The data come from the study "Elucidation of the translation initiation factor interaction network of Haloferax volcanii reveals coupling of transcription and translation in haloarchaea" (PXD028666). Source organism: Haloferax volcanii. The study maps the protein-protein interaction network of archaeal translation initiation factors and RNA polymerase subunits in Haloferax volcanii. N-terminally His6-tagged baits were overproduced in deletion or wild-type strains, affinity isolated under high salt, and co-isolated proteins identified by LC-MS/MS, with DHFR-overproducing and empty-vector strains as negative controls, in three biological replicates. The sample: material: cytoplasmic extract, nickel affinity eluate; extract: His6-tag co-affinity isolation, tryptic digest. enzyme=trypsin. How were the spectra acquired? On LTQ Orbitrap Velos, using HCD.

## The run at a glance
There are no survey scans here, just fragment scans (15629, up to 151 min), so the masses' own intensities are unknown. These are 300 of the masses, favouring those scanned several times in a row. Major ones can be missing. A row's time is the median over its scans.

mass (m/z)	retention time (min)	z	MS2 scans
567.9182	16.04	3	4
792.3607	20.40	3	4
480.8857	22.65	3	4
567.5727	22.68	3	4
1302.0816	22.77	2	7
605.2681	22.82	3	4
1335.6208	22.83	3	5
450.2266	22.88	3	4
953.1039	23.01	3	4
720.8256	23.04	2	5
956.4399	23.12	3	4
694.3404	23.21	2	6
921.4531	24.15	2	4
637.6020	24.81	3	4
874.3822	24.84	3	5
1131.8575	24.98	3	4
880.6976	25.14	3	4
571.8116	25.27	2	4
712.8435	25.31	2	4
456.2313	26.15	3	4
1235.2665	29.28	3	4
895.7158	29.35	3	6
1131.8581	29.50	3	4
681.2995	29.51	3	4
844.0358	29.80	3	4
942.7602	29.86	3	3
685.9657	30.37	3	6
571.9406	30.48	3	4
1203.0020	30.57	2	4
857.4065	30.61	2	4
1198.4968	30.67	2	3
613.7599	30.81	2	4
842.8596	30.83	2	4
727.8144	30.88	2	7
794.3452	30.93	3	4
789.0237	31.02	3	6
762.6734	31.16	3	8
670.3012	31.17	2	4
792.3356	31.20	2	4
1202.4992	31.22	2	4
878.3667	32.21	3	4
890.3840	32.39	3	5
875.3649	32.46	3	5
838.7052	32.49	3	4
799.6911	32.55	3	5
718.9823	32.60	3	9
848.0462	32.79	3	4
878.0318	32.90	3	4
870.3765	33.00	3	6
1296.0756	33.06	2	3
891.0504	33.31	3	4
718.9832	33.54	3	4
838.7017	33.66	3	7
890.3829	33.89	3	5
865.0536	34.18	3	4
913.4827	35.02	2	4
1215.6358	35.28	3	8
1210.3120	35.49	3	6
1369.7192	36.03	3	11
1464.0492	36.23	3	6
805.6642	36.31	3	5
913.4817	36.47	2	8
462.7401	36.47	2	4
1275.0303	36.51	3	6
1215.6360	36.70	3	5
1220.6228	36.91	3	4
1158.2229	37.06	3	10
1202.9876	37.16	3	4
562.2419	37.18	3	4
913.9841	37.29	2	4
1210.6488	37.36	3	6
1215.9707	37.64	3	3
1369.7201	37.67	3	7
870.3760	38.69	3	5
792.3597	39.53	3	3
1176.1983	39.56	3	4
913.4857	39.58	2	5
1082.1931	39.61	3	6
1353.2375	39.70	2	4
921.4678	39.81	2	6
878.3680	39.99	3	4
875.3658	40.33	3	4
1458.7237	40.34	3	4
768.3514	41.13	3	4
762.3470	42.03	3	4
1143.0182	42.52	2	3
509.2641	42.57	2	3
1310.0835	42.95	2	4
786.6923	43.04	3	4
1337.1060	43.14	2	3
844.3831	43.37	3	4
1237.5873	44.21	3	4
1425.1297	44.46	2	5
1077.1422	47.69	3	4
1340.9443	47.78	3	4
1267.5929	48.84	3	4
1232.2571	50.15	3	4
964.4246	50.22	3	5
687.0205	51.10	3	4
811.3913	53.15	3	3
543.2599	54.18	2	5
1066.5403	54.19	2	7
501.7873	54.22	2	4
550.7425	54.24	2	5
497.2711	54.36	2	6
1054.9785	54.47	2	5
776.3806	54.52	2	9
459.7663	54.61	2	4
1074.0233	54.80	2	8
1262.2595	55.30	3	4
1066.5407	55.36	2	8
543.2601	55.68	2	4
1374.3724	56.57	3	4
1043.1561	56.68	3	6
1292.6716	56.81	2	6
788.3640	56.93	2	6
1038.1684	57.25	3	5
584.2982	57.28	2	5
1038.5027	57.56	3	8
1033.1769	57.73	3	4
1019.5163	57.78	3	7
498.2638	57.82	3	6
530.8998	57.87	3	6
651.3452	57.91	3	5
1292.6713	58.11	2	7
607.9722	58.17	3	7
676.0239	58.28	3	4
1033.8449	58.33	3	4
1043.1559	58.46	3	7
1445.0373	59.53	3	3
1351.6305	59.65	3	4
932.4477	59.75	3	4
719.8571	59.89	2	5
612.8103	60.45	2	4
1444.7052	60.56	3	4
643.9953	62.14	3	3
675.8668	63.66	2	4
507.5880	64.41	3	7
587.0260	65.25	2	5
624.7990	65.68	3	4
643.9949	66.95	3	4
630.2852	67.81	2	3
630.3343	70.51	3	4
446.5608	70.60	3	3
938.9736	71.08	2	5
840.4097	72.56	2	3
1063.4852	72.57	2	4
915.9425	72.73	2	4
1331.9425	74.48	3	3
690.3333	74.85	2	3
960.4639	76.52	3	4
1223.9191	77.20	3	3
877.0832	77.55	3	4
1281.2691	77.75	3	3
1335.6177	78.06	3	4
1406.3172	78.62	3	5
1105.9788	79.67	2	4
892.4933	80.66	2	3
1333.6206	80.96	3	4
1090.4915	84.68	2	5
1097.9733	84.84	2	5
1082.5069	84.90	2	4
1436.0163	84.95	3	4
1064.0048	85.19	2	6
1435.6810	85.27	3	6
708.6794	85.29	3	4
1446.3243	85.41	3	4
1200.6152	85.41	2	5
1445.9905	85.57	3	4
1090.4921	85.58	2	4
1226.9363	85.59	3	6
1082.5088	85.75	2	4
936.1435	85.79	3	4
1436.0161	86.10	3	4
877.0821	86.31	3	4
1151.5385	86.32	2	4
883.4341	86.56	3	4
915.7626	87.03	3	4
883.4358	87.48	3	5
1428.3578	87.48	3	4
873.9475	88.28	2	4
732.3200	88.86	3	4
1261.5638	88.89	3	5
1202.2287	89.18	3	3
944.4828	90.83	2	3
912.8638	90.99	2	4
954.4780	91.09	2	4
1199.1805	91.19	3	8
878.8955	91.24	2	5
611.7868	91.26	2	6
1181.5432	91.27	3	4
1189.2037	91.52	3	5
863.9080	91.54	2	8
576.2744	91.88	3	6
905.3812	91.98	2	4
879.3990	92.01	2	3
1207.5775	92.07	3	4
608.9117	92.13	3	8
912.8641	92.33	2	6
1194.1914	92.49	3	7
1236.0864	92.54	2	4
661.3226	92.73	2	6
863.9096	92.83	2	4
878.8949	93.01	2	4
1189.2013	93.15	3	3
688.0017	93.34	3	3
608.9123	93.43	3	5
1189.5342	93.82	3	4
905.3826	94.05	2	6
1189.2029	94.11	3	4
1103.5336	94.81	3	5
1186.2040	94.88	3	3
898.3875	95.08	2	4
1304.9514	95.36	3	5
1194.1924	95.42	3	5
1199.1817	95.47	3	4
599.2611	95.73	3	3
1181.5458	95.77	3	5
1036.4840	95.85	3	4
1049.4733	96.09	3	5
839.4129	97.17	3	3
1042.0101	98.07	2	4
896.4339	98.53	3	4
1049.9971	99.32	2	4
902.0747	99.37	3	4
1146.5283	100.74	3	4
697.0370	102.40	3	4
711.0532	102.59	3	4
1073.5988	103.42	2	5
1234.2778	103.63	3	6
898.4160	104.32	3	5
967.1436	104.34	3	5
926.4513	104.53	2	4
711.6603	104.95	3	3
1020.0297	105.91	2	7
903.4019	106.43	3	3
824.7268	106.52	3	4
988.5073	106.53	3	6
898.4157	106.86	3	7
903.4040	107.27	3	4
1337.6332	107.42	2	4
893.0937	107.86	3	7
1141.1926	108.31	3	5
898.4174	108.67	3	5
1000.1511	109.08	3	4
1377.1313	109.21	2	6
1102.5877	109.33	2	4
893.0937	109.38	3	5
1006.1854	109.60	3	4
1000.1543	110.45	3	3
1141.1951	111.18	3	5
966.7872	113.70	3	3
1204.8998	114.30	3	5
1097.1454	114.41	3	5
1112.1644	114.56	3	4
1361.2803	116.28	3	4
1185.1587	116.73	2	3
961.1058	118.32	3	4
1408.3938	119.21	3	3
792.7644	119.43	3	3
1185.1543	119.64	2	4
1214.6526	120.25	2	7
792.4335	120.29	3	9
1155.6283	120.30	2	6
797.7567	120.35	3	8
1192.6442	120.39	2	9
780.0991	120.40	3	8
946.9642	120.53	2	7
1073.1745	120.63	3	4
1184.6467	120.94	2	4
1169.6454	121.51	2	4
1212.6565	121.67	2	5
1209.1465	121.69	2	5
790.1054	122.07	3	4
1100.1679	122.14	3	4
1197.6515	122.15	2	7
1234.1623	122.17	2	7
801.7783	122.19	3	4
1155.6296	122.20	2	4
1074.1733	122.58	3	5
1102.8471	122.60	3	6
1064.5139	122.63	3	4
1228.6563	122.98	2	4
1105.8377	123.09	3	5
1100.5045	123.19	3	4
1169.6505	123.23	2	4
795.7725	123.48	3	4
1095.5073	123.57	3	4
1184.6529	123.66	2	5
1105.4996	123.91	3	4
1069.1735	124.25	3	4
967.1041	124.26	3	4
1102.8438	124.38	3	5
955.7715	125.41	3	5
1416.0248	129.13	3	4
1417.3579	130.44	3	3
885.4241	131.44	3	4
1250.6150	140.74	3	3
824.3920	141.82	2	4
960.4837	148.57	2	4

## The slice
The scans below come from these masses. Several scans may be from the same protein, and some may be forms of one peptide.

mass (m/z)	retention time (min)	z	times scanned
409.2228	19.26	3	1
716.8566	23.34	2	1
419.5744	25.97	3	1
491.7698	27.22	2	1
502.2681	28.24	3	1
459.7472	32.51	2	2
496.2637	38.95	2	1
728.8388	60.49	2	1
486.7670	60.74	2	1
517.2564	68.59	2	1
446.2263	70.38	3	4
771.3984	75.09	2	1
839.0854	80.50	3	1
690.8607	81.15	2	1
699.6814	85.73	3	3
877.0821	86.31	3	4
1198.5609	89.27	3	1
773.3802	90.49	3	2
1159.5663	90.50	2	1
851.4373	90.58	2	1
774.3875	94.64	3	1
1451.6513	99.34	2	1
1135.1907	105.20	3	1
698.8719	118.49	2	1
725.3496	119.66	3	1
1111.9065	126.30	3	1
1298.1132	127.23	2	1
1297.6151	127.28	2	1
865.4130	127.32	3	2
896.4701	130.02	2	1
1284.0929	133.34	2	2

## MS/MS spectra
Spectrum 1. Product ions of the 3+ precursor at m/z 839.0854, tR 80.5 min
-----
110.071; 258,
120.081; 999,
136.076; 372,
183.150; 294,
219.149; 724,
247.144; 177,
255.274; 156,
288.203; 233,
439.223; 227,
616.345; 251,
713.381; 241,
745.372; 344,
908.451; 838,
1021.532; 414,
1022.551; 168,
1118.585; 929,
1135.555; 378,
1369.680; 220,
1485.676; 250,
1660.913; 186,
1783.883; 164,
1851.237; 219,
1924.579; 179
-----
Peaks accounted for:
288.20 → y2 +IR
616.35 → y5 +QAE
908.45 → y7 +YE
1021.53 → y8 +I
1118.59 → y9 +P
247.14 → b2 +VF
713.38 → b5 +YFR
219.15 → a2
110.07 → immonium H
120.08 → immonium F
136.08 → immonium Y
Match: VFYFRPGHETYPIYEQAEIR
Confidence: 90%
Lower-ranked matches: nothing close

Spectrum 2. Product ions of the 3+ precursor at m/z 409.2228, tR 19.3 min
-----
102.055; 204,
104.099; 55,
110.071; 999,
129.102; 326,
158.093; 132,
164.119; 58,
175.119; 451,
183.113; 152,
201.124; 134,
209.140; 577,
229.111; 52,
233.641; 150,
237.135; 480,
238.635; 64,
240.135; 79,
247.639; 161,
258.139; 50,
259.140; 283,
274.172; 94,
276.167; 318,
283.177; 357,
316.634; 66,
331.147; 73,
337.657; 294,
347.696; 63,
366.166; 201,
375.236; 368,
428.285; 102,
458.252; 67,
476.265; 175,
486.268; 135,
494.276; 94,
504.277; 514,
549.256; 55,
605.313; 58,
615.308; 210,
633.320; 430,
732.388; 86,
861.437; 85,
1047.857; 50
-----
Peaks accounted for:
175.12 → y1 +R
276.17 → y2 +T
375.24 → y3 +V
504.28 → y4 +E
633.32 → y5 +E
732.39 → y6 +V
861.44 → y7 +E
237.14 → b2 +HV
494.28 → b4 +KE
247.64 → b4^2+
158.09 → y1-17
259.14 → y2-17
486.27 → y4-18
615.31 → y5-18
476.27 → b4-18
238.64 → b4-18^2+
209.14 → a2
183.11 → internal-VT-18
201.12 → internal-VT
102.06 → immonium E
110.07 → immonium H
Match: HVKEVEEVTR
Confidence: 99%
Lower-ranked matches: nothing close

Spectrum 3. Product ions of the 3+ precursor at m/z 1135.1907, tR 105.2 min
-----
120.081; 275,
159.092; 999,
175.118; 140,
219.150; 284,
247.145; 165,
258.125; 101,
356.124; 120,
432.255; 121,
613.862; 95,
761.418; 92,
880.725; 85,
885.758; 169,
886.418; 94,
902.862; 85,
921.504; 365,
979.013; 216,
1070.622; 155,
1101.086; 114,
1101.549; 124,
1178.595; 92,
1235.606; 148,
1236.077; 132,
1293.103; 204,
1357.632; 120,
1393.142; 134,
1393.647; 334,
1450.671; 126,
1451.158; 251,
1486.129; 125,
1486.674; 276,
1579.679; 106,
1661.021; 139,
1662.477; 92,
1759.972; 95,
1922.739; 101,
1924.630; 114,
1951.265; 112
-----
Peaks accounted for:
175.12 → y1 +R
432.26 → y4 +SVA
761.42 → y7 +VTE
1070.62 → y10 +PLV
613.86 → y11^2+ +R
921.50 → y18^2+
979.01 → y19^2+ +D
1235.61 → y24^2+
1293.10 → y25^2+ +D
1357.63 → y26^2+ +E
1393.14 → y27^2+ +A
1450.67 → y28^2+ +D
247.15 → b2 +VF
1486.67 → b28^2+
1579.68 → b30^2+ +SV
219.15 → a2
258.13 → internal-WA
120.08 → immonium F
159.09 → immonium W
1393.65 → y27^2+ iso1
Match: VFWADAEDD(-18.01)GDEDDSSAAGIERPLVVTESVAR
Confidence: 10%
Lower-ranked matches: VFWADAEDDGD(-18.01)EDDSSAAGIERPLVVTESVAR 10%; VFWADAEDDGDED(-18.01)DSSAAGIERPLVVTESVAR 10%; something else 70%

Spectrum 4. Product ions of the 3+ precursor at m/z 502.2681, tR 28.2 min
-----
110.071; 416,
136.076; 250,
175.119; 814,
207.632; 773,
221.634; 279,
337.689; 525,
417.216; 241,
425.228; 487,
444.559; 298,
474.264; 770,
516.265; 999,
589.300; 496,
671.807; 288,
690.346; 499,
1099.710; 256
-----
Peaks accounted for:
175.12 → y1 +R
474.26 → y4 +AVE
589.30 → y5 +D
690.35 → y6 +T
221.63 → b3^2+ +RRE
516.27 → b8^2+
425.23 → b3-17
136.08 → immonium Y
Match: RREPYLTDAVER
Confidence: 90%
Lower-ranked matches: nothing close

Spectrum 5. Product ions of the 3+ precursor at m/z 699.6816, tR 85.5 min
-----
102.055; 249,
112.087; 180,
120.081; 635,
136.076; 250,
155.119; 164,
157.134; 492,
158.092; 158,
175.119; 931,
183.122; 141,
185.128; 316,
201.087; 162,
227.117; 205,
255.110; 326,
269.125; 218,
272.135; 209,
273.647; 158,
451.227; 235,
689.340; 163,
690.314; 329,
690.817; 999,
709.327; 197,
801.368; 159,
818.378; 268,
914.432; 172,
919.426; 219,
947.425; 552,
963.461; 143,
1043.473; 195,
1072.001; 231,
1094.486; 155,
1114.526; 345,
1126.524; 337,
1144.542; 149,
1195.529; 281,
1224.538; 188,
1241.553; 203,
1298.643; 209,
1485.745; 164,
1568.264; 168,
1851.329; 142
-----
Peaks accounted for: nothing assigned
Match: no confident match

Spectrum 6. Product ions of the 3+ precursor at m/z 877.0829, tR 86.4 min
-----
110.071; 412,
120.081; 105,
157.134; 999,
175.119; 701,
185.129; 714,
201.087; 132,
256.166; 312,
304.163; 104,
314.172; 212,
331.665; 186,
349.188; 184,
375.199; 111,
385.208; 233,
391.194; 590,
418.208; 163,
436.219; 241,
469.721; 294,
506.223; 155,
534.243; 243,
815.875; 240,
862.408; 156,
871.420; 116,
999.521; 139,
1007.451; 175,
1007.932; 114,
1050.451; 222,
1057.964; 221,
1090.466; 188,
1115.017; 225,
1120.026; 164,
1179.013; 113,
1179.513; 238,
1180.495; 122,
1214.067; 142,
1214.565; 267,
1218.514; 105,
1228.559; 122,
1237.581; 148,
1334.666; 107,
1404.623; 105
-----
Peaks accounted for:
175.12 → y1 +R
304.16 → y2 +E
391.19 → y3 +S
506.22 → y4 +D
331.67 → y5^2+ +R
469.72 → y7^2+ +FE
534.24 → y8^2+ +E
815.88 → y13^2+
185.13 → b2 +AL
256.17 → b3 +A
385.21 → b4 +E
999.52 → b9
1334.67 → b12 +YAT
1120.03 → b19^2+
1050.45 → y8-17
1007.45 → y16-17^2+
1057.96 → y17-17^2+
1214.07 → y20-18^2+
1214.57 → y20-17^2+
157.13 → a2
871.42 → prec-17^3+
201.09 → internal-AE
314.17 → internal-LAE
120.08 → immonium F
Match: ALAELTERDYATVEEFERDSER
Confidence: 75%
Lower-ranked matches: something else 25%

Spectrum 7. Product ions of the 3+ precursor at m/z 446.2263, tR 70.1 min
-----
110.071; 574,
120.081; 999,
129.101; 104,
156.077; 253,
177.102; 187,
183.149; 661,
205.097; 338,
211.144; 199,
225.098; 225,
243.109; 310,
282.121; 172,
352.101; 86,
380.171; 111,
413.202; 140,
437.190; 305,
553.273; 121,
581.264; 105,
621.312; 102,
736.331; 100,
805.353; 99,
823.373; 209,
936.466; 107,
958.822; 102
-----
Peaks accounted for:
156.08 → y1 +H
243.11 → y2 +S
380.17 → y3 +H
437.19 → y4 +G
621.31 → y6 +AL
736.33 → y7 +D
823.37 → y8 +S
936.47 → y9 +L
205.10 → b2 +FG
225.10 → y2-18
805.35 → y8-18
177.10 → a2
183.15 → internal-PL-28
211.14 → internal-PL
282.12 → internal-GHS
413.20 → internal-PLSD
110.07 → immonium H
120.08 → immonium F
Match: FGVPLSDALGHSH
Confidence: 99%
Lower-ranked matches: nothing close

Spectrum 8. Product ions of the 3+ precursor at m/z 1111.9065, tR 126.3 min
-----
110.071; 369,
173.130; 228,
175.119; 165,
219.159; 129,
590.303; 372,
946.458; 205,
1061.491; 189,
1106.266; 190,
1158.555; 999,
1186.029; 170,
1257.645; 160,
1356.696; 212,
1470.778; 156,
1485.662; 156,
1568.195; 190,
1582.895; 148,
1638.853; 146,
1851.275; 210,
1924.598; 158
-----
Peaks accounted for:
175.12 → y1 +R
590.30 → y5
946.46 → y8 +QLD
1061.49 → y9 +D
1158.56 → y10 +P
1257.65 → b11
1356.70 → b12 +V
1582.90 → b14 +IL
173.13 → a2
110.07 → immonium H
Match: SIDDISLIRDEVILIGATNHPDQLDSAAWR
Confidence: 90%
Lower-ranked matches: nothing close

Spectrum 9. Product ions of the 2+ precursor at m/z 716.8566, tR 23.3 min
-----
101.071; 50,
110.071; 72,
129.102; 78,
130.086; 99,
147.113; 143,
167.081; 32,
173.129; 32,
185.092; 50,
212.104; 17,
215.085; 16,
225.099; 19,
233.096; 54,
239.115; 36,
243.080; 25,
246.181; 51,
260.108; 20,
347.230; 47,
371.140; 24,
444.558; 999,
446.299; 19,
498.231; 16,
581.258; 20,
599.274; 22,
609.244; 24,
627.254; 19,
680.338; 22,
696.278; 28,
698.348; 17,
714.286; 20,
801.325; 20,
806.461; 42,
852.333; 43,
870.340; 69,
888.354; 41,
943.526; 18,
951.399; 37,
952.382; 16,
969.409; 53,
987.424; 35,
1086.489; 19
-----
Peaks accounted for:
147.11 → y1 +K
246.18 → y2 +V
347.23 → y3 +T
446.30 → y4 +V
806.46 → y8
943.53 → y9 +H
627.25 → b5
714.29 → b6 +S
801.33 → b7 +S
888.35 → b8 +S
987.42 → b9 +V
1086.49 → b10 +V
129.10 → y1-18
130.09 → y1-17
243.08 → b2-18
371.14 → b3-18
609.24 → b5-18
696.28 → b6-18
870.34 → b8-18
969.41 → b9-18
233.10 → a2
101.07 → immonium Q
110.07 → immonium H
Match: EMQTHSSSVVTVK
Confidence: 75%
Lower-ranked matches: something else 25%

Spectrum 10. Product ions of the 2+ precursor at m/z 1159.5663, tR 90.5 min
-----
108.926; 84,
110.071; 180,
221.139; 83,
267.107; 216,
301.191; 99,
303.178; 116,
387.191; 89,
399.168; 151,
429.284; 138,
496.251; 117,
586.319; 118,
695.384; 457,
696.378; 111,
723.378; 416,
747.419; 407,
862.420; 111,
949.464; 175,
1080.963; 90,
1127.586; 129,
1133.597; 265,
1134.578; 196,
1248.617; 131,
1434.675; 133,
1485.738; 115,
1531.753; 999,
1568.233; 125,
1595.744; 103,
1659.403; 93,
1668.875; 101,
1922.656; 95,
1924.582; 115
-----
Peaks accounted for:
303.18 → y2 +QR
1595.74 → y13
301.19 → b3 +KAT
586.32 → b6 +GVE
723.38 → b7 +H
747.42 → y6-64
1133.60 → y10-64
1248.62 → y11-64
1531.75 → y13-64
695.38 → a7
110.07 → immonium H
Match: KATGVEHPWDAISDLM(+15.99)FTQR
Confidence: 60%
Lower-ranked matches: something else 40%

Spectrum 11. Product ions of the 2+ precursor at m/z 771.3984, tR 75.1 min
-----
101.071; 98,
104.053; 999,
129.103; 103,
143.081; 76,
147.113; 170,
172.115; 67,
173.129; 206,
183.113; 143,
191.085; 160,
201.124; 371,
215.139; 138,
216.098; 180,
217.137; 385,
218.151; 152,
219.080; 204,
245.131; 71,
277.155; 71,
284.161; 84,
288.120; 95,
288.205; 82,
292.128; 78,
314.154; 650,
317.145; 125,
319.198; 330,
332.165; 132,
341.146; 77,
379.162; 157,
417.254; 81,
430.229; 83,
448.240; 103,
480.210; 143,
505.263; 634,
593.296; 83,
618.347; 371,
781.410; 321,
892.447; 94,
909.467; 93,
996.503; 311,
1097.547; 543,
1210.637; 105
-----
Peaks accounted for:
147.11 → y1 +K
218.15 → y2 +A
319.20 → y3 +T
448.24 → y4 +E
505.26 → y5 +G
618.35 → y6 +L
781.41 → y7 +Y
909.47 → y8 +Q
996.50 → y9 +S
1097.55 → y10 +T
1210.64 → y11 +I
201.12 → b2 +LS
332.17 → b3 +M
129.10 → y1-18
430.23 → y4-18
892.45 → y8-17
183.11 → b2-18
314.15 → b3-18
173.13 → a2
191.09 → internal-SM-28
215.14 → internal-IT
216.10 → internal-SQ
217.14 → internal-MI-28
219.08 → internal-SM
245.13 → internal-MI
277.16 → internal-YL
288.12 → internal-GET
292.13 → internal-QY
317.15 → internal-TSQ
379.16 → internal-SQY
480.21 → internal-TSQY
101.07 → immonium Q
104.05 → immonium M
Match: LSMITSQYLGETAK
Confidence: 99%
Lower-ranked matches: nothing close

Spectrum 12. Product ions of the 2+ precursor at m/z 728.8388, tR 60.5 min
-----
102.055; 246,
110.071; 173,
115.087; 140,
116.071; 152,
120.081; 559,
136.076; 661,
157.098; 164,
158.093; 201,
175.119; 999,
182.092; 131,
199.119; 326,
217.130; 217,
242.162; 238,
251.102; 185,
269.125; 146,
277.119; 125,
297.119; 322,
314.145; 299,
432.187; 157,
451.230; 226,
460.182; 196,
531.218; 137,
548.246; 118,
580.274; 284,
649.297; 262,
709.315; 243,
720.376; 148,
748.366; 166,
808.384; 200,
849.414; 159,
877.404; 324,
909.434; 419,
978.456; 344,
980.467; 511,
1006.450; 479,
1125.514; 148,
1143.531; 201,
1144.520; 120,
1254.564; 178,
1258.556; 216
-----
Peaks accounted for: nothing assigned
Match: no reliable match

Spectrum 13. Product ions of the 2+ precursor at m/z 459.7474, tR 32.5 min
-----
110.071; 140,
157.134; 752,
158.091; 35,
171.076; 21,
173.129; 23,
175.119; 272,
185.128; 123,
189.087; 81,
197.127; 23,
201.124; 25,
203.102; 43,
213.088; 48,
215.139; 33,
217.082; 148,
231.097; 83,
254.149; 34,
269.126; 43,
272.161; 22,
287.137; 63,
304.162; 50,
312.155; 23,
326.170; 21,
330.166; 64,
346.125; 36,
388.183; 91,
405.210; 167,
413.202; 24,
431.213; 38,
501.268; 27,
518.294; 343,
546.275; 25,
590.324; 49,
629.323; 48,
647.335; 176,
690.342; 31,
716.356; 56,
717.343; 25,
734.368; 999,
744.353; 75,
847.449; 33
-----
Peaks accounted for:
175.12 → y1 +R
304.16 → y2 +E
734.37 → y6
847.45 → y7 +L
185.13 → b2 +AL
158.09 → y1-17
287.14 → y2-17
716.36 → y6-18
717.34 → y6-17
157.13 → a2
173.13 → internal-TV-28
201.12 → internal-TV
203.10 → internal-TT
213.09 → internal-ET-18
231.10 → internal-ET
312.16 → internal-TVE-18
330.17 → internal-TVE
431.21 → internal-ETTV
Match: ALETTVER
Confidence: 70%
Lower-ranked matches: something else 30%

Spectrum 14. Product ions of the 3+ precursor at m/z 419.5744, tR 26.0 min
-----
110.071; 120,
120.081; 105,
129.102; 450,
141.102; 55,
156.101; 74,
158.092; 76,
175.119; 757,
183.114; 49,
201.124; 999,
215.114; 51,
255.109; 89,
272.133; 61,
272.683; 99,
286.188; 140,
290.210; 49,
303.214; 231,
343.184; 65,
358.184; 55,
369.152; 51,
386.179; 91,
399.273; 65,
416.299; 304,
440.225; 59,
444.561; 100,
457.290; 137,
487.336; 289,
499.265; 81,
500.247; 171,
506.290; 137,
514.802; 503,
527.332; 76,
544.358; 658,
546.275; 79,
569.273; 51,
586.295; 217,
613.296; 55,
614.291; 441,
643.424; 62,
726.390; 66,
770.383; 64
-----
Peaks accounted for:
175.12 → y1 +R
303.21 → y2 +K
416.30 → y3 +L
487.34 → y4 +A
272.13 → b2 +RD
770.38 → b7
158.09 → y1-17
286.19 → y2-17
399.27 → y3-17
255.11 → b2-17
Match: RDAVQEAALKR
Confidence: 90%
Lower-ranked matches: nothing close

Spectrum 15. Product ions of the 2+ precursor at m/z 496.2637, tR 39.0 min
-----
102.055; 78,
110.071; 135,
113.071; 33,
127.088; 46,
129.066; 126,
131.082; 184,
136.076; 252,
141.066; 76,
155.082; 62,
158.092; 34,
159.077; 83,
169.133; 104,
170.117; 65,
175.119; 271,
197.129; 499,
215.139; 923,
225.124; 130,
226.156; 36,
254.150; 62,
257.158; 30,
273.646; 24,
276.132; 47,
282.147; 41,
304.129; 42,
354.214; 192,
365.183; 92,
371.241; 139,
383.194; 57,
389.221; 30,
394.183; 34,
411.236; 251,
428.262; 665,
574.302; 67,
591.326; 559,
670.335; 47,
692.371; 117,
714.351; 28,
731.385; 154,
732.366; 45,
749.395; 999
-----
Peaks accounted for:
175.12 → y1 +R
371.24 → y3 +PV
428.26 → y4 +G
591.33 → y5 +Y
692.37 → y6 +T
749.40 → y7 +G
158.09 → y1-17
257.16 → y2-17
354.21 → y3-17
411.24 → y4-17
574.30 → y5-17
731.39 → y7-18
732.37 → y7-17
225.12 → b2-18
282.15 → b3-18
383.19 → b4-18
102.06 → a1
215.14 → a2
127.09 → internal-GP-28
131.08 → internal-GT-28
141.07 → internal-GT-18
155.08 → internal-GP
159.08 → internal-GT
169.13 → internal-PV-28
197.13 → internal-PV
254.15 → internal-GPV
136.08 → immonium Y
Match: EIGTYGPVR
Confidence: 99%
Lower-ranked matches: nothing close

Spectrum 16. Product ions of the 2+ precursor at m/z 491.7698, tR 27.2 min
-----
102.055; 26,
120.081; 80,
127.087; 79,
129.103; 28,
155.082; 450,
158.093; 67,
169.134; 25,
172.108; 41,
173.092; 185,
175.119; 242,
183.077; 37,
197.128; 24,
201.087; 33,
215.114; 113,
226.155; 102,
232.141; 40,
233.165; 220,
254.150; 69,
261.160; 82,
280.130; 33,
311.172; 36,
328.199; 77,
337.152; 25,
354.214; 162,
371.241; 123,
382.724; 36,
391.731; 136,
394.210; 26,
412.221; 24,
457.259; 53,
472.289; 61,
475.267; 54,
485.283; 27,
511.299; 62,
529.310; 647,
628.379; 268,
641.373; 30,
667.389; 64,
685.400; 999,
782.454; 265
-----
Peaks accounted for:
175.12 → y1 +R
371.24 → y3 +PV
472.29 → y4 +T
529.31 → y5 +G
628.38 → y6 +V
685.40 → y7 +G
782.45 → y8 +P
391.73 → y8^2+
201.09 → b2 +EA
158.09 → y1-17
354.21 → y3-17
511.30 → y5-18
667.39 → y7-18
382.72 → y8-18^2+
183.08 → b2-18
280.13 → b3-18
337.15 → b4-18
102.06 → a1
173.09 → a2
127.09 → internal-PG-28
155.08 → internal-PG
169.13 → internal-PV-28
197.13 → internal-PV
254.15 → internal-PGV
311.17 → internal-PGVG
412.22 → internal-PGVGT
Match: EAPGVGTPVR
Confidence: 99%
Lower-ranked matches: nothing close

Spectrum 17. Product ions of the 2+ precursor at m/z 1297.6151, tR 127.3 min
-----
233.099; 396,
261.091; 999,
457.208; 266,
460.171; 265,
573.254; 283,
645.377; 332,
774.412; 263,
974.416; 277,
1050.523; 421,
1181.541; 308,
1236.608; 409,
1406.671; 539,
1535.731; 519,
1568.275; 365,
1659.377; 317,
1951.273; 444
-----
Peaks accounted for:
645.38 → y5
774.41 → y6 +E
1050.52 → y8 +FE
1236.61 → y10 +AD
1406.67 → y12 +AV
1535.73 → y13 +E
261.09 → b2 +ME
457.21 → b4-18
233.10 → a2
460.17 → internal-TQDD
Match: MELTQDDLLEAVADFEERDNLK
Confidence: 90%
Lower-ranked matches: nothing close

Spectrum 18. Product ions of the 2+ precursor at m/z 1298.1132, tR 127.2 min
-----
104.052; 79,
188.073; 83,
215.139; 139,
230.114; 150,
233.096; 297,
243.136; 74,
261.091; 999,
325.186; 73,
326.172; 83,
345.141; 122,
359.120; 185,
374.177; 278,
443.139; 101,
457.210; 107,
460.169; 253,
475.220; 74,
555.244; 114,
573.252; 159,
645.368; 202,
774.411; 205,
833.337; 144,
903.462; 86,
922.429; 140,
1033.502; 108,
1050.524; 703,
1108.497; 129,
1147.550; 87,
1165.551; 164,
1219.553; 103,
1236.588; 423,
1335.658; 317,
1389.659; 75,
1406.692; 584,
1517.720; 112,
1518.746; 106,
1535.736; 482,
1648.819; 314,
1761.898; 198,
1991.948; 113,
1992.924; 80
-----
Peaks accounted for:
645.37 → y5
774.41 → y6 +E
903.46 → y7 +E
1050.52 → y8 +F
1165.55 → y9 +D
1236.59 → y10 +A
1335.66 → y11 +V
1406.69 → y12 +A
1535.74 → y13 +E
1648.82 → y14 +L
1761.90 → y15 +L
1991.95 → y17 +DD
261.09 → b2 +ME
374.18 → b3 +L
475.22 → b4 +T
833.34 → b7 +QDD
1033.50 → y8-17
1147.55 → y9-18
1219.55 → y10-17
1389.66 → y12-17
1517.72 → y13-18
457.21 → b4-18
233.10 → a2
215.14 → internal-LT
230.11 → internal-TQ
243.14 → internal-EL
345.14 → internal-TQD
359.12 → internal-QDD
460.17 → internal-TQDD
104.05 → immonium M
Match: MELTQDDLLEAVADFEERDNLK with an M+1 precursor
Confidence: 98%
Lower-ranked matches: nothing close

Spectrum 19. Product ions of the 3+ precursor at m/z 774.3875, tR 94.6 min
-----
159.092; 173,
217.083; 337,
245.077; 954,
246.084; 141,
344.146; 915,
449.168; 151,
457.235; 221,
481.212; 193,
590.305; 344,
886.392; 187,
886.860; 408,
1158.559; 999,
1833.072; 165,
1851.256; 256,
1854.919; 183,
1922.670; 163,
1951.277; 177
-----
Compared with scan 8, the neutral mass is about 1012.56 Da lighter. Shared peaks include scan 8's y5 and y10. Shifted by that mass: that scan's b12 to 344.15 (b3 here).
Peaks accounted for:
590.31 → y5
1158.56 → y10
245.08 → b2 +DE
344.15 → b3 +V
457.24 → b4 +I
217.08 → a2
159.09 → immonium W
Match: DEVILIGATNHPDQLDSAAWR
Confidence: 90%
Lower-ranked matches: nothing close

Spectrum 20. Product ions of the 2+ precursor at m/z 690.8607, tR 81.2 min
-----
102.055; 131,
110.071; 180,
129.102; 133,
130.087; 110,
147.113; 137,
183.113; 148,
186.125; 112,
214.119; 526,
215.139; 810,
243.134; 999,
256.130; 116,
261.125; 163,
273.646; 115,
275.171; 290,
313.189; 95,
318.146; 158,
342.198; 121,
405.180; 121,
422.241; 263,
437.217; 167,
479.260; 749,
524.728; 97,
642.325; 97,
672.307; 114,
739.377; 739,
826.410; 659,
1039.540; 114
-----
Peaks accounted for:
147.11 → y1 +K
275.17 → y3 +GA
422.24 → y4 +F
479.26 → y5 +G
642.33 → y6 +Y
739.38 → y7 +P
826.41 → y8 +S
243.13 → b2 +LE
342.20 → b3 +V
129.10 → y1-18
130.09 → y1-17
215.14 → a2
186.13 → internal-VN-28
214.12 → internal-VN
261.13 → internal-PY
313.19 → internal-VNV
318.15 → internal-PYG
405.18 → internal-SPYG
102.06 → immonium E
Match: LEVNVSPYGFGAK
Confidence: 99%
Lower-ranked matches: nothing close

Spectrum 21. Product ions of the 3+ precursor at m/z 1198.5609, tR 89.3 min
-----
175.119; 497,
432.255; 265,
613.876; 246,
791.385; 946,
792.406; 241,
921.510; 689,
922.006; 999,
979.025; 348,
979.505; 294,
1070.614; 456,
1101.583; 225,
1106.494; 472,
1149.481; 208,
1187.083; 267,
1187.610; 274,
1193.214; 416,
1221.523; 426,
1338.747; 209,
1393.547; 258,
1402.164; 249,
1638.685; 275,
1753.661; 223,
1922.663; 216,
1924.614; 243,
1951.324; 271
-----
Peaks accounted for:
175.12 → y1 +R
432.26 → y4 +SVA
1070.61 → y10
921.51 → y18^2+
979.03 → y19^2+ +D
1187.08 → y23^2+
1402.16 → y27^2+
791.39 → b6
1106.49 → b9 +AED
1221.52 → b10 +D
1338.75 → y12-17
922.01 → y18^2+ iso1
Match: RVFW(+15.99)ADAEDDGDEDDSSAAGIERPLVVTESVAR
Confidence: 35%
Lower-ranked matches: something else 65%

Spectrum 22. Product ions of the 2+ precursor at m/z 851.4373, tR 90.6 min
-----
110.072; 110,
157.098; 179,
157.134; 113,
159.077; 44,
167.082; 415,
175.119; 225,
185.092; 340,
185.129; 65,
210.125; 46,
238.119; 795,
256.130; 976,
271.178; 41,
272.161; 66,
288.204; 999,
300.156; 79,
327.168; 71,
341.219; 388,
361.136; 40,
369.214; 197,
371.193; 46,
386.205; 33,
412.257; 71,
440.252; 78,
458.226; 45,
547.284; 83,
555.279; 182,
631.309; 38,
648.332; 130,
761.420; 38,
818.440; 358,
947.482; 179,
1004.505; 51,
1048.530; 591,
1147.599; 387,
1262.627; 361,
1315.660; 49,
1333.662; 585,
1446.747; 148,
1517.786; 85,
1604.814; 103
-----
Peaks accounted for:
175.12 → y1 +R
288.20 → y2 +L
547.28 → y5 +GSD
648.33 → y6 +T
761.42 → y7 +L
818.44 → y8 +G
947.48 → y9 +E
1048.53 → y10 +T
1147.60 → y11 +V
1262.63 → y12 +D
1333.66 → y13 +A
1446.75 → y14 +I
1517.79 → y15 +A
1604.81 → y16 +S
185.09 → b2 +PS
256.13 → b3 +A
369.21 → b4 +I
440.25 → b5 +A
555.28 → b6 +D
271.18 → y2-17
386.21 → y3-17
631.31 → y6-17
1315.66 → y13-18
167.08 → b2-18
238.12 → b3-18
157.10 → a2
341.22 → a4
412.26 → a5
157.13 → internal-AI-28
159.08 → internal-SA
185.13 → internal-AI
272.16 → internal-SAI
300.16 → internal-IAD
361.14 → internal-TGSD
371.19 → internal-AIAD
Match: PSAIADVTEGLTGSDLR
Confidence: 99%
Lower-ranked matches: nothing close

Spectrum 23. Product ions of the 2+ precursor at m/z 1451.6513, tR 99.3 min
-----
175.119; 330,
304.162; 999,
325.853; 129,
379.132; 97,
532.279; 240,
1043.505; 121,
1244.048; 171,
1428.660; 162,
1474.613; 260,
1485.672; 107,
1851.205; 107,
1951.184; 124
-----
Peaks accounted for:
175.12 → y1 +R
304.16 → y2 +E
532.28 → y4 +ID
1428.66 → y12
1043.51 → y18^2+
1474.61 → b14
Match: SVDDAEAEAIRDSDVTVYTMSDIDER
Confidence: 60%
Lower-ranked matches: something else 40%

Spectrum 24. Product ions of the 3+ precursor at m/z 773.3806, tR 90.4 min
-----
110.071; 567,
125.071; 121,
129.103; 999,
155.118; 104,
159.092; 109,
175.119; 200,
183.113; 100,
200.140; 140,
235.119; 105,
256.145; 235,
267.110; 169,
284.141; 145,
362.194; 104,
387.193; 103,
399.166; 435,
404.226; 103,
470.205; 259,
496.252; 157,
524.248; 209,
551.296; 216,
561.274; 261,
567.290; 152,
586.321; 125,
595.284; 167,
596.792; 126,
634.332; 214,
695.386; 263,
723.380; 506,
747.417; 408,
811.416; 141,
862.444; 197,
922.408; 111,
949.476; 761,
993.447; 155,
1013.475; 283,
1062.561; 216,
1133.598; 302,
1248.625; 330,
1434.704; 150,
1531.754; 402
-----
Peaks accounted for:
175.12 → y1 +R
404.23 → y3 +TQ
551.30 → y4 +F
811.42 → y6 +LM(+15.99)
1013.48 → y8 +SD
200.14 → b2 +KA
586.32 → b6
723.38 → b7 +H
362.19 → b7^2+
561.27 → b10^2+ +PWD
596.79 → b11^2+ +A
634.33 → y5-64
747.42 → y6-64
862.44 → y7-64
949.48 → y8-64
1062.56 → y9-64
1133.60 → y10-64
1248.63 → y11-64
1434.70 → y12-64
1531.75 → y13-64
183.11 → b2-17
695.39 → a7
399.17 → internal-PWD
470.21 → internal-PWDA
110.07 → immonium H
159.09 → immonium W
Match: KATGVEHPWDAISDLM(+15.99)FTQR
Confidence: 99%
Lower-ranked matches: nothing close

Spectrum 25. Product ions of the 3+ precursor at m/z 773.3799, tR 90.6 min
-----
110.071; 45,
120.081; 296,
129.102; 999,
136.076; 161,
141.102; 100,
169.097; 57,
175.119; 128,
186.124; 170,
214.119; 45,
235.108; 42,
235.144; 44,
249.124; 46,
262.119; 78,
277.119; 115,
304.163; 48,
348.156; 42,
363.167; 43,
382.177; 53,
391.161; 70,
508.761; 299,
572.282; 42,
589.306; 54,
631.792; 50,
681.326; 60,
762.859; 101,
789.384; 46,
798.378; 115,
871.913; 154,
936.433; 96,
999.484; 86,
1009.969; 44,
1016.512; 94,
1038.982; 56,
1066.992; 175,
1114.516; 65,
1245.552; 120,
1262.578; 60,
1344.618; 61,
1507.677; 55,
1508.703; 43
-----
Peaks accounted for:
175.12 → y1 +R
798.38 → y13^2+
789.38 → y13-18^2+
999.48 → b18-18^2+
110.07 → immonium H
120.08 → immonium F
Match: KATGVEHPWDAISDLM(+15.99)FTQR
Confidence: 60%
Lower-ranked matches: something else 40%

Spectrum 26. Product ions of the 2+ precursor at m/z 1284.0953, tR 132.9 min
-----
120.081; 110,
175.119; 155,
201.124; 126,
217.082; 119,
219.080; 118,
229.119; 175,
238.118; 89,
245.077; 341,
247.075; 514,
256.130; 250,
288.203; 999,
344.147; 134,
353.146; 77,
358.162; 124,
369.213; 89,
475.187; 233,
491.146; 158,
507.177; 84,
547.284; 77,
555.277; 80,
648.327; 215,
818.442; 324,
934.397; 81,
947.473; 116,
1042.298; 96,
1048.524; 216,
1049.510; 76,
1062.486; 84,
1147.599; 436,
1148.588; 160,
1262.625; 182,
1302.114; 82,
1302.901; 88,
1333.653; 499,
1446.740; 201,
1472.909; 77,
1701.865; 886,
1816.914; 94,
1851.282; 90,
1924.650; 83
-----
Against scan 22, the neutral mass is about 865.32 Da heavier. Recurring here: scan 22's y6, y8, y9, y10, y11, y12, y13 and y14.
Peaks accounted for:
175.12 → y1 +R
288.20 → y2 +L
547.28 → y5 +GSD
648.33 → y6 +T
818.44 → y8 +GL
947.47 → y9 +E
1048.52 → y10 +T
1147.60 → y11 +V
1262.63 → y12 +D
1333.65 → y13 +A
1446.74 → y14 +I
1701.87 → y17 +PSA
1816.91 → y18 +D
247.08 → b2 +MD
475.19 → b4 +ID
219.08 → a2
201.12 → internal-VT
217.08 → internal-DE-28
229.12 → internal-DI
238.12 → internal-PSA-18
245.08 → internal-DE
256.13 → internal-PSA
344.15 → internal-DID
358.16 → internal-IDE
369.21 → internal-PSAI
555.28 → internal-PSAIAD
120.08 → immonium F
Match: MDIDEFDPSAIADVTEGLTGSDLR
Confidence: 99%
Lower-ranked matches: nothing close

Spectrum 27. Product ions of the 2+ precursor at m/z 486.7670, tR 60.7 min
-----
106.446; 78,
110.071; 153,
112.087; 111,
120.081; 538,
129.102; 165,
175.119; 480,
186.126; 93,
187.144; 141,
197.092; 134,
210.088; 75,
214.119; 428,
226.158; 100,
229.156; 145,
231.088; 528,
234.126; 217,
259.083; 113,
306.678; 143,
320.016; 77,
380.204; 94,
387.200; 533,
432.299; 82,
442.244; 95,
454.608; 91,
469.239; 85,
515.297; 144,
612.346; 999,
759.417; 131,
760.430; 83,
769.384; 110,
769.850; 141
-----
Peaks accounted for:
175.12 → y1 +R
387.20 → y3 +PD
515.30 → y4 +K
612.35 → y5 +P
306.68 → y5^2+
759.42 → y6 +F
214.12 → b2 +VN
197.09 → b2-17
186.13 → a2
112.09 → immonium R-17
120.08 → immonium F
Match: VNFPKPDR
Confidence: 99%
Lower-ranked matches: nothing close

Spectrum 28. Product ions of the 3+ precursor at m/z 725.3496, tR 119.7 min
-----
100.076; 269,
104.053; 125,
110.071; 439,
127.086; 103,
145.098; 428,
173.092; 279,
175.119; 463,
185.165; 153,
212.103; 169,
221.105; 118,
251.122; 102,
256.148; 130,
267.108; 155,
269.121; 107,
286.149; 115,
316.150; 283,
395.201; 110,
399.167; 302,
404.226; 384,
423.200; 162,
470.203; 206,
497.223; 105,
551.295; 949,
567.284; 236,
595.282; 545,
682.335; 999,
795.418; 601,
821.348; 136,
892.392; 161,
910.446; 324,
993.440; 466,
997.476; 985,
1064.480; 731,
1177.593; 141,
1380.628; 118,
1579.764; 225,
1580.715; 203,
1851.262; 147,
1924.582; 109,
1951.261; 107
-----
Against scan 24, the neutral mass is about 144.09 Da lighter. The peaks in common include scan 24's y1, y3 and y4.
Peaks accounted for:
175.12 → y1 +R
404.23 → y3 +TQ
551.30 → y4 +F
682.34 → y5 +M
795.42 → y6 +L
910.45 → y7 +D
997.48 → y8 +S
1579.76 → y13
173.09 → b2 +AT
595.28 → b6
993.44 → b9 +PWD
497.22 → b9^2+
1064.48 → b10 +A
286.15 → y2-17
212.10 → b3-18
145.10 → a2
267.11 → internal-EH
316.15 → internal-ISD
399.17 → internal-PWD
423.20 → internal-GVEH
470.20 → internal-PWDA
104.05 → immonium M
110.07 → immonium H
Match: ATGVEHPWDAISDLMFTQR
Confidence: 99%
Lower-ranked matches: nothing close

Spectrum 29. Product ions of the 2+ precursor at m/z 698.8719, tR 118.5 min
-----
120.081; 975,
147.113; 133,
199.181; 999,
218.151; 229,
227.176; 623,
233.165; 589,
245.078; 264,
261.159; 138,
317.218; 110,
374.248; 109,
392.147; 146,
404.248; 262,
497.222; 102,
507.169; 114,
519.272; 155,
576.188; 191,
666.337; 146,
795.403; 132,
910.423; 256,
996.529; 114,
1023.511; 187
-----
Peaks accounted for:
147.11 → y1 +K
218.15 → y2 +A
317.22 → y3 +V
404.25 → y4 +S
519.27 → y5 +D
666.34 → y6 +F
795.40 → y7 +E
910.42 → y8 +D
1023.51 → y9 +I
227.18 → b2 +IL
374.25 → b3 +F
199.18 → a2
233.17 → internal-LF-28
245.08 → internal-DE
261.16 → internal-LF
392.15 → internal-DEF
120.08 → immonium F
Match: ILFIDEFDSVAK
Confidence: 99%
Lower-ranked matches: nothing close

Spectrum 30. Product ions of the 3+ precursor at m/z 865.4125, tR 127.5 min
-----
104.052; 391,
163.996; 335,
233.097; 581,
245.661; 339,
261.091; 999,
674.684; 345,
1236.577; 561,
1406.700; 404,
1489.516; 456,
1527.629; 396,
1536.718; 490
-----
Peaks accounted for:
1236.58 → y10
1406.70 → y12 +AV
261.09 → b2 +ME
233.10 → a2
104.05 → immonium M
Match: MELTQDDLLEAVADFEERDNLK
Confidence: 60%
Lower-ranked matches: something else 40%

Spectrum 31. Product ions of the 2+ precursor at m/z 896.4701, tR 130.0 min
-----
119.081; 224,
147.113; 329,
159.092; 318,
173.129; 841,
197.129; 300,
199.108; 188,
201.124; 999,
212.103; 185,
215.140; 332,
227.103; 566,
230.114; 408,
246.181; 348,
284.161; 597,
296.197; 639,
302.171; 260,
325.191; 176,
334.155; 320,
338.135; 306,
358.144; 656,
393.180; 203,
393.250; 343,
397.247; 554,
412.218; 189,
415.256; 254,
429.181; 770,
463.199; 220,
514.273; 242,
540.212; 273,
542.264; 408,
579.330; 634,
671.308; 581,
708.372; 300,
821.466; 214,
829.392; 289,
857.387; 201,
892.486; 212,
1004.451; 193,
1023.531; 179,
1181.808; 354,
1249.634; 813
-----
Peaks accounted for:
147.11 → y1 +K
246.18 → y2 +V
393.25 → y3 +F
579.33 → y4 +W
708.37 → y5 +E
892.49 → y7 +AL
1023.53 → y8 +M
1249.63 → y10 +PE
201.12 → b2 +LS
415.26 → b4 +LT
296.20 → b3-18
397.25 → b4-18
173.13 → a2
197.13 → internal-LT-18
199.11 → internal-PE-28
212.10 → internal-TQ-18
215.14 → internal-LT
227.10 → internal-PE
230.11 → internal-TQ
284.16 → internal-SLT-18
302.17 → internal-SLT
334.16 → internal-WF
358.14 → internal-PEM
429.18 → internal-PEMA
463.20 → internal-EWF
542.26 → internal-PEMAL
671.31 → internal-PEMALE
159.09 → immonium W
Match: LSLTQPEMALEWFVK
Confidence: 99%
Lower-ranked matches: nothing close

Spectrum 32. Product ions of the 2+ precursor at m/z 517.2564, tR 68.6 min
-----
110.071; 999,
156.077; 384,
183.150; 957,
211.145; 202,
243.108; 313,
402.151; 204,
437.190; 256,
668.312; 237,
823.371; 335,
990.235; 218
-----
Relative to scan 7, the neutral mass is about 303.16 Da lighter. The peaks in common include that scan's y1, y2, y4 and y8.
Peaks accounted for:
156.08 → y1 +H
243.11 → y2 +S
437.19 → y4 +GH
823.37 → y8
211.15 → b2 +PL
183.15 → a2
110.07 → immonium H
Match: PLSDALGHSH
Confidence: 90%
Lower-ranked matches: nothing close

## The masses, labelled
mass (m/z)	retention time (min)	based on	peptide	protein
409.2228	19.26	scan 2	HVKEVEEVTR	rocF
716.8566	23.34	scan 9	EMQTHSSSVVTVK (uncertain)	-
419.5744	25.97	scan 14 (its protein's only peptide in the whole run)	RDAVQEAALKR	Aminotransferase class III-fold pyridoxal phosphate-dependent enzyme (A0A8T5C4B5) (rests on one peptide)
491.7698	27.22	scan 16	EAPGVGTPVR	rocF
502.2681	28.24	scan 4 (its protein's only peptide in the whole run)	RREPYLTDAVER	gpdA2 (rests on one peptide)
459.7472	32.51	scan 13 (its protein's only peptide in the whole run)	ALETTVER (uncertain)	Universal stress protein (A0A558G9M6), if the peptide is right (rests on one peptide)
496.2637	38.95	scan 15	EIGTYGPVR	ABC transporter substrate-binding protein (A0A8T5C1Z5)
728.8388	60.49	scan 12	unassigned	-
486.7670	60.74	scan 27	VNFPKPDR	ATP-binding protein (A0A8T5CEP5)
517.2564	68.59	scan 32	PLSDALGHSH	Uncharacterized protein (A0A8T5C0N4)
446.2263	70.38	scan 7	FGVPLSDALGHSH	Uncharacterized protein (A0A8T5C0N4)
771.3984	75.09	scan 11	LSMITSQYLGETAK	ATP-binding protein (A0A8T5CEP5)
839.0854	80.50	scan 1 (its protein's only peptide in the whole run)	VFYFRPGHETYPIYEQAEIR	Trehalose utilization protein ThuA (A0A8T5CXH7) (rests on one peptide)
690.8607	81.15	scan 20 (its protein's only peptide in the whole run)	LEVNVSPYGFGAK	cmi2 (rests on one peptide)
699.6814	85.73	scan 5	unassigned	-
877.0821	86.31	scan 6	ALAELTERDYATVEEFERDSER (uncertain)	-
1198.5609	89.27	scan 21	RVFW(+15.99)ADAEDDGDEDDSSAAGIERPLVVTESVAR (only a guess)	ATP-binding protein (A0A8T5CEP5), if the peptide is right
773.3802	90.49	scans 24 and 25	KATGVEHPWDAISDLM(+15.99)FTQR	ATP-binding protein (A0A8T5CEP5)
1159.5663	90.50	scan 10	KATGVEHPWDAISDLM(+15.99)FTQR (uncertain)	ATP-binding protein (A0A8T5CEP5), if the peptide is right
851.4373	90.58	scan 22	PSAIADVTEGLTGSDLR	ATP-binding protein (A0A8T5CEP5)
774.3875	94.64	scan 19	DEVILIGATNHPDQLDSAAWR	ATP-binding protein (A0A8T5CEP5)
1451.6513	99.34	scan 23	SVDDAEAEAIRDSDVTVYTMSDIDER (uncertain)	rocF, if the peptide is right
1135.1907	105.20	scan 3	VFWADAEDD(-18.01)GDEDDSSAAGIERPLVVTESVAR (only a guess)	ATP-binding protein (A0A8T5CEP5), if the peptide is right
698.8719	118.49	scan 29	ILFIDEFDSVAK	ATP-binding protein (A0A8T5CEP5)
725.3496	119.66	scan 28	ATGVEHPWDAISDLMFTQR	ATP-binding protein (A0A8T5CEP5)
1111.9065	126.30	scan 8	SIDDISLIRDEVILIGATNHPDQLDSAAWR	ATP-binding protein (A0A8T5CEP5)
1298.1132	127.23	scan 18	MELTQDDLLEAVADFEERDNLK with an M+1 precursor	ATP-binding protein (A0A8T5CEP5)
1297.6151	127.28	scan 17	MELTQDDLLEAVADFEERDNLK	ATP-binding protein (A0A8T5CEP5)
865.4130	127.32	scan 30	MELTQDDLLEAVADFEERDNLK (uncertain)	ATP-binding protein (A0A8T5CEP5), if the peptide is right
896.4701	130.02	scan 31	LSLTQPEMALEWFVK	ATP-binding protein (A0A8T5CEP5)
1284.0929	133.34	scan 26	MDIDEFDPSAIADVTEGLTGSDLR	ATP-binding protein (A0A8T5CEP5)

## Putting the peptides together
- Scans 2 and 16: 2 peptides of Arginase (rocF, D4GZ04). These scans cover residues 69-78 and 234-243 of its 299 residues. Scan 23 may belong here too.
- Scans 7 and 32: 2 peptides of Uncharacterized protein (JK351_10500, A0A8T5C0N4). These scans cover residues 82-94 of its 94 residues.
- Scans 8, 11, 17, 18, 19, 22, 24, 26, 27, 28, 29 and 31: 11 peptides of ATP-binding protein (JK351_12610, A0A8T5CEP5). These scans cover residues 68-87, 94-108, 251-264, 280-291, 311-340, 346-353, 367-390 and 406-427 of its 474 residues. Scans 3, 10, 21, 25 and 30 may belong here too.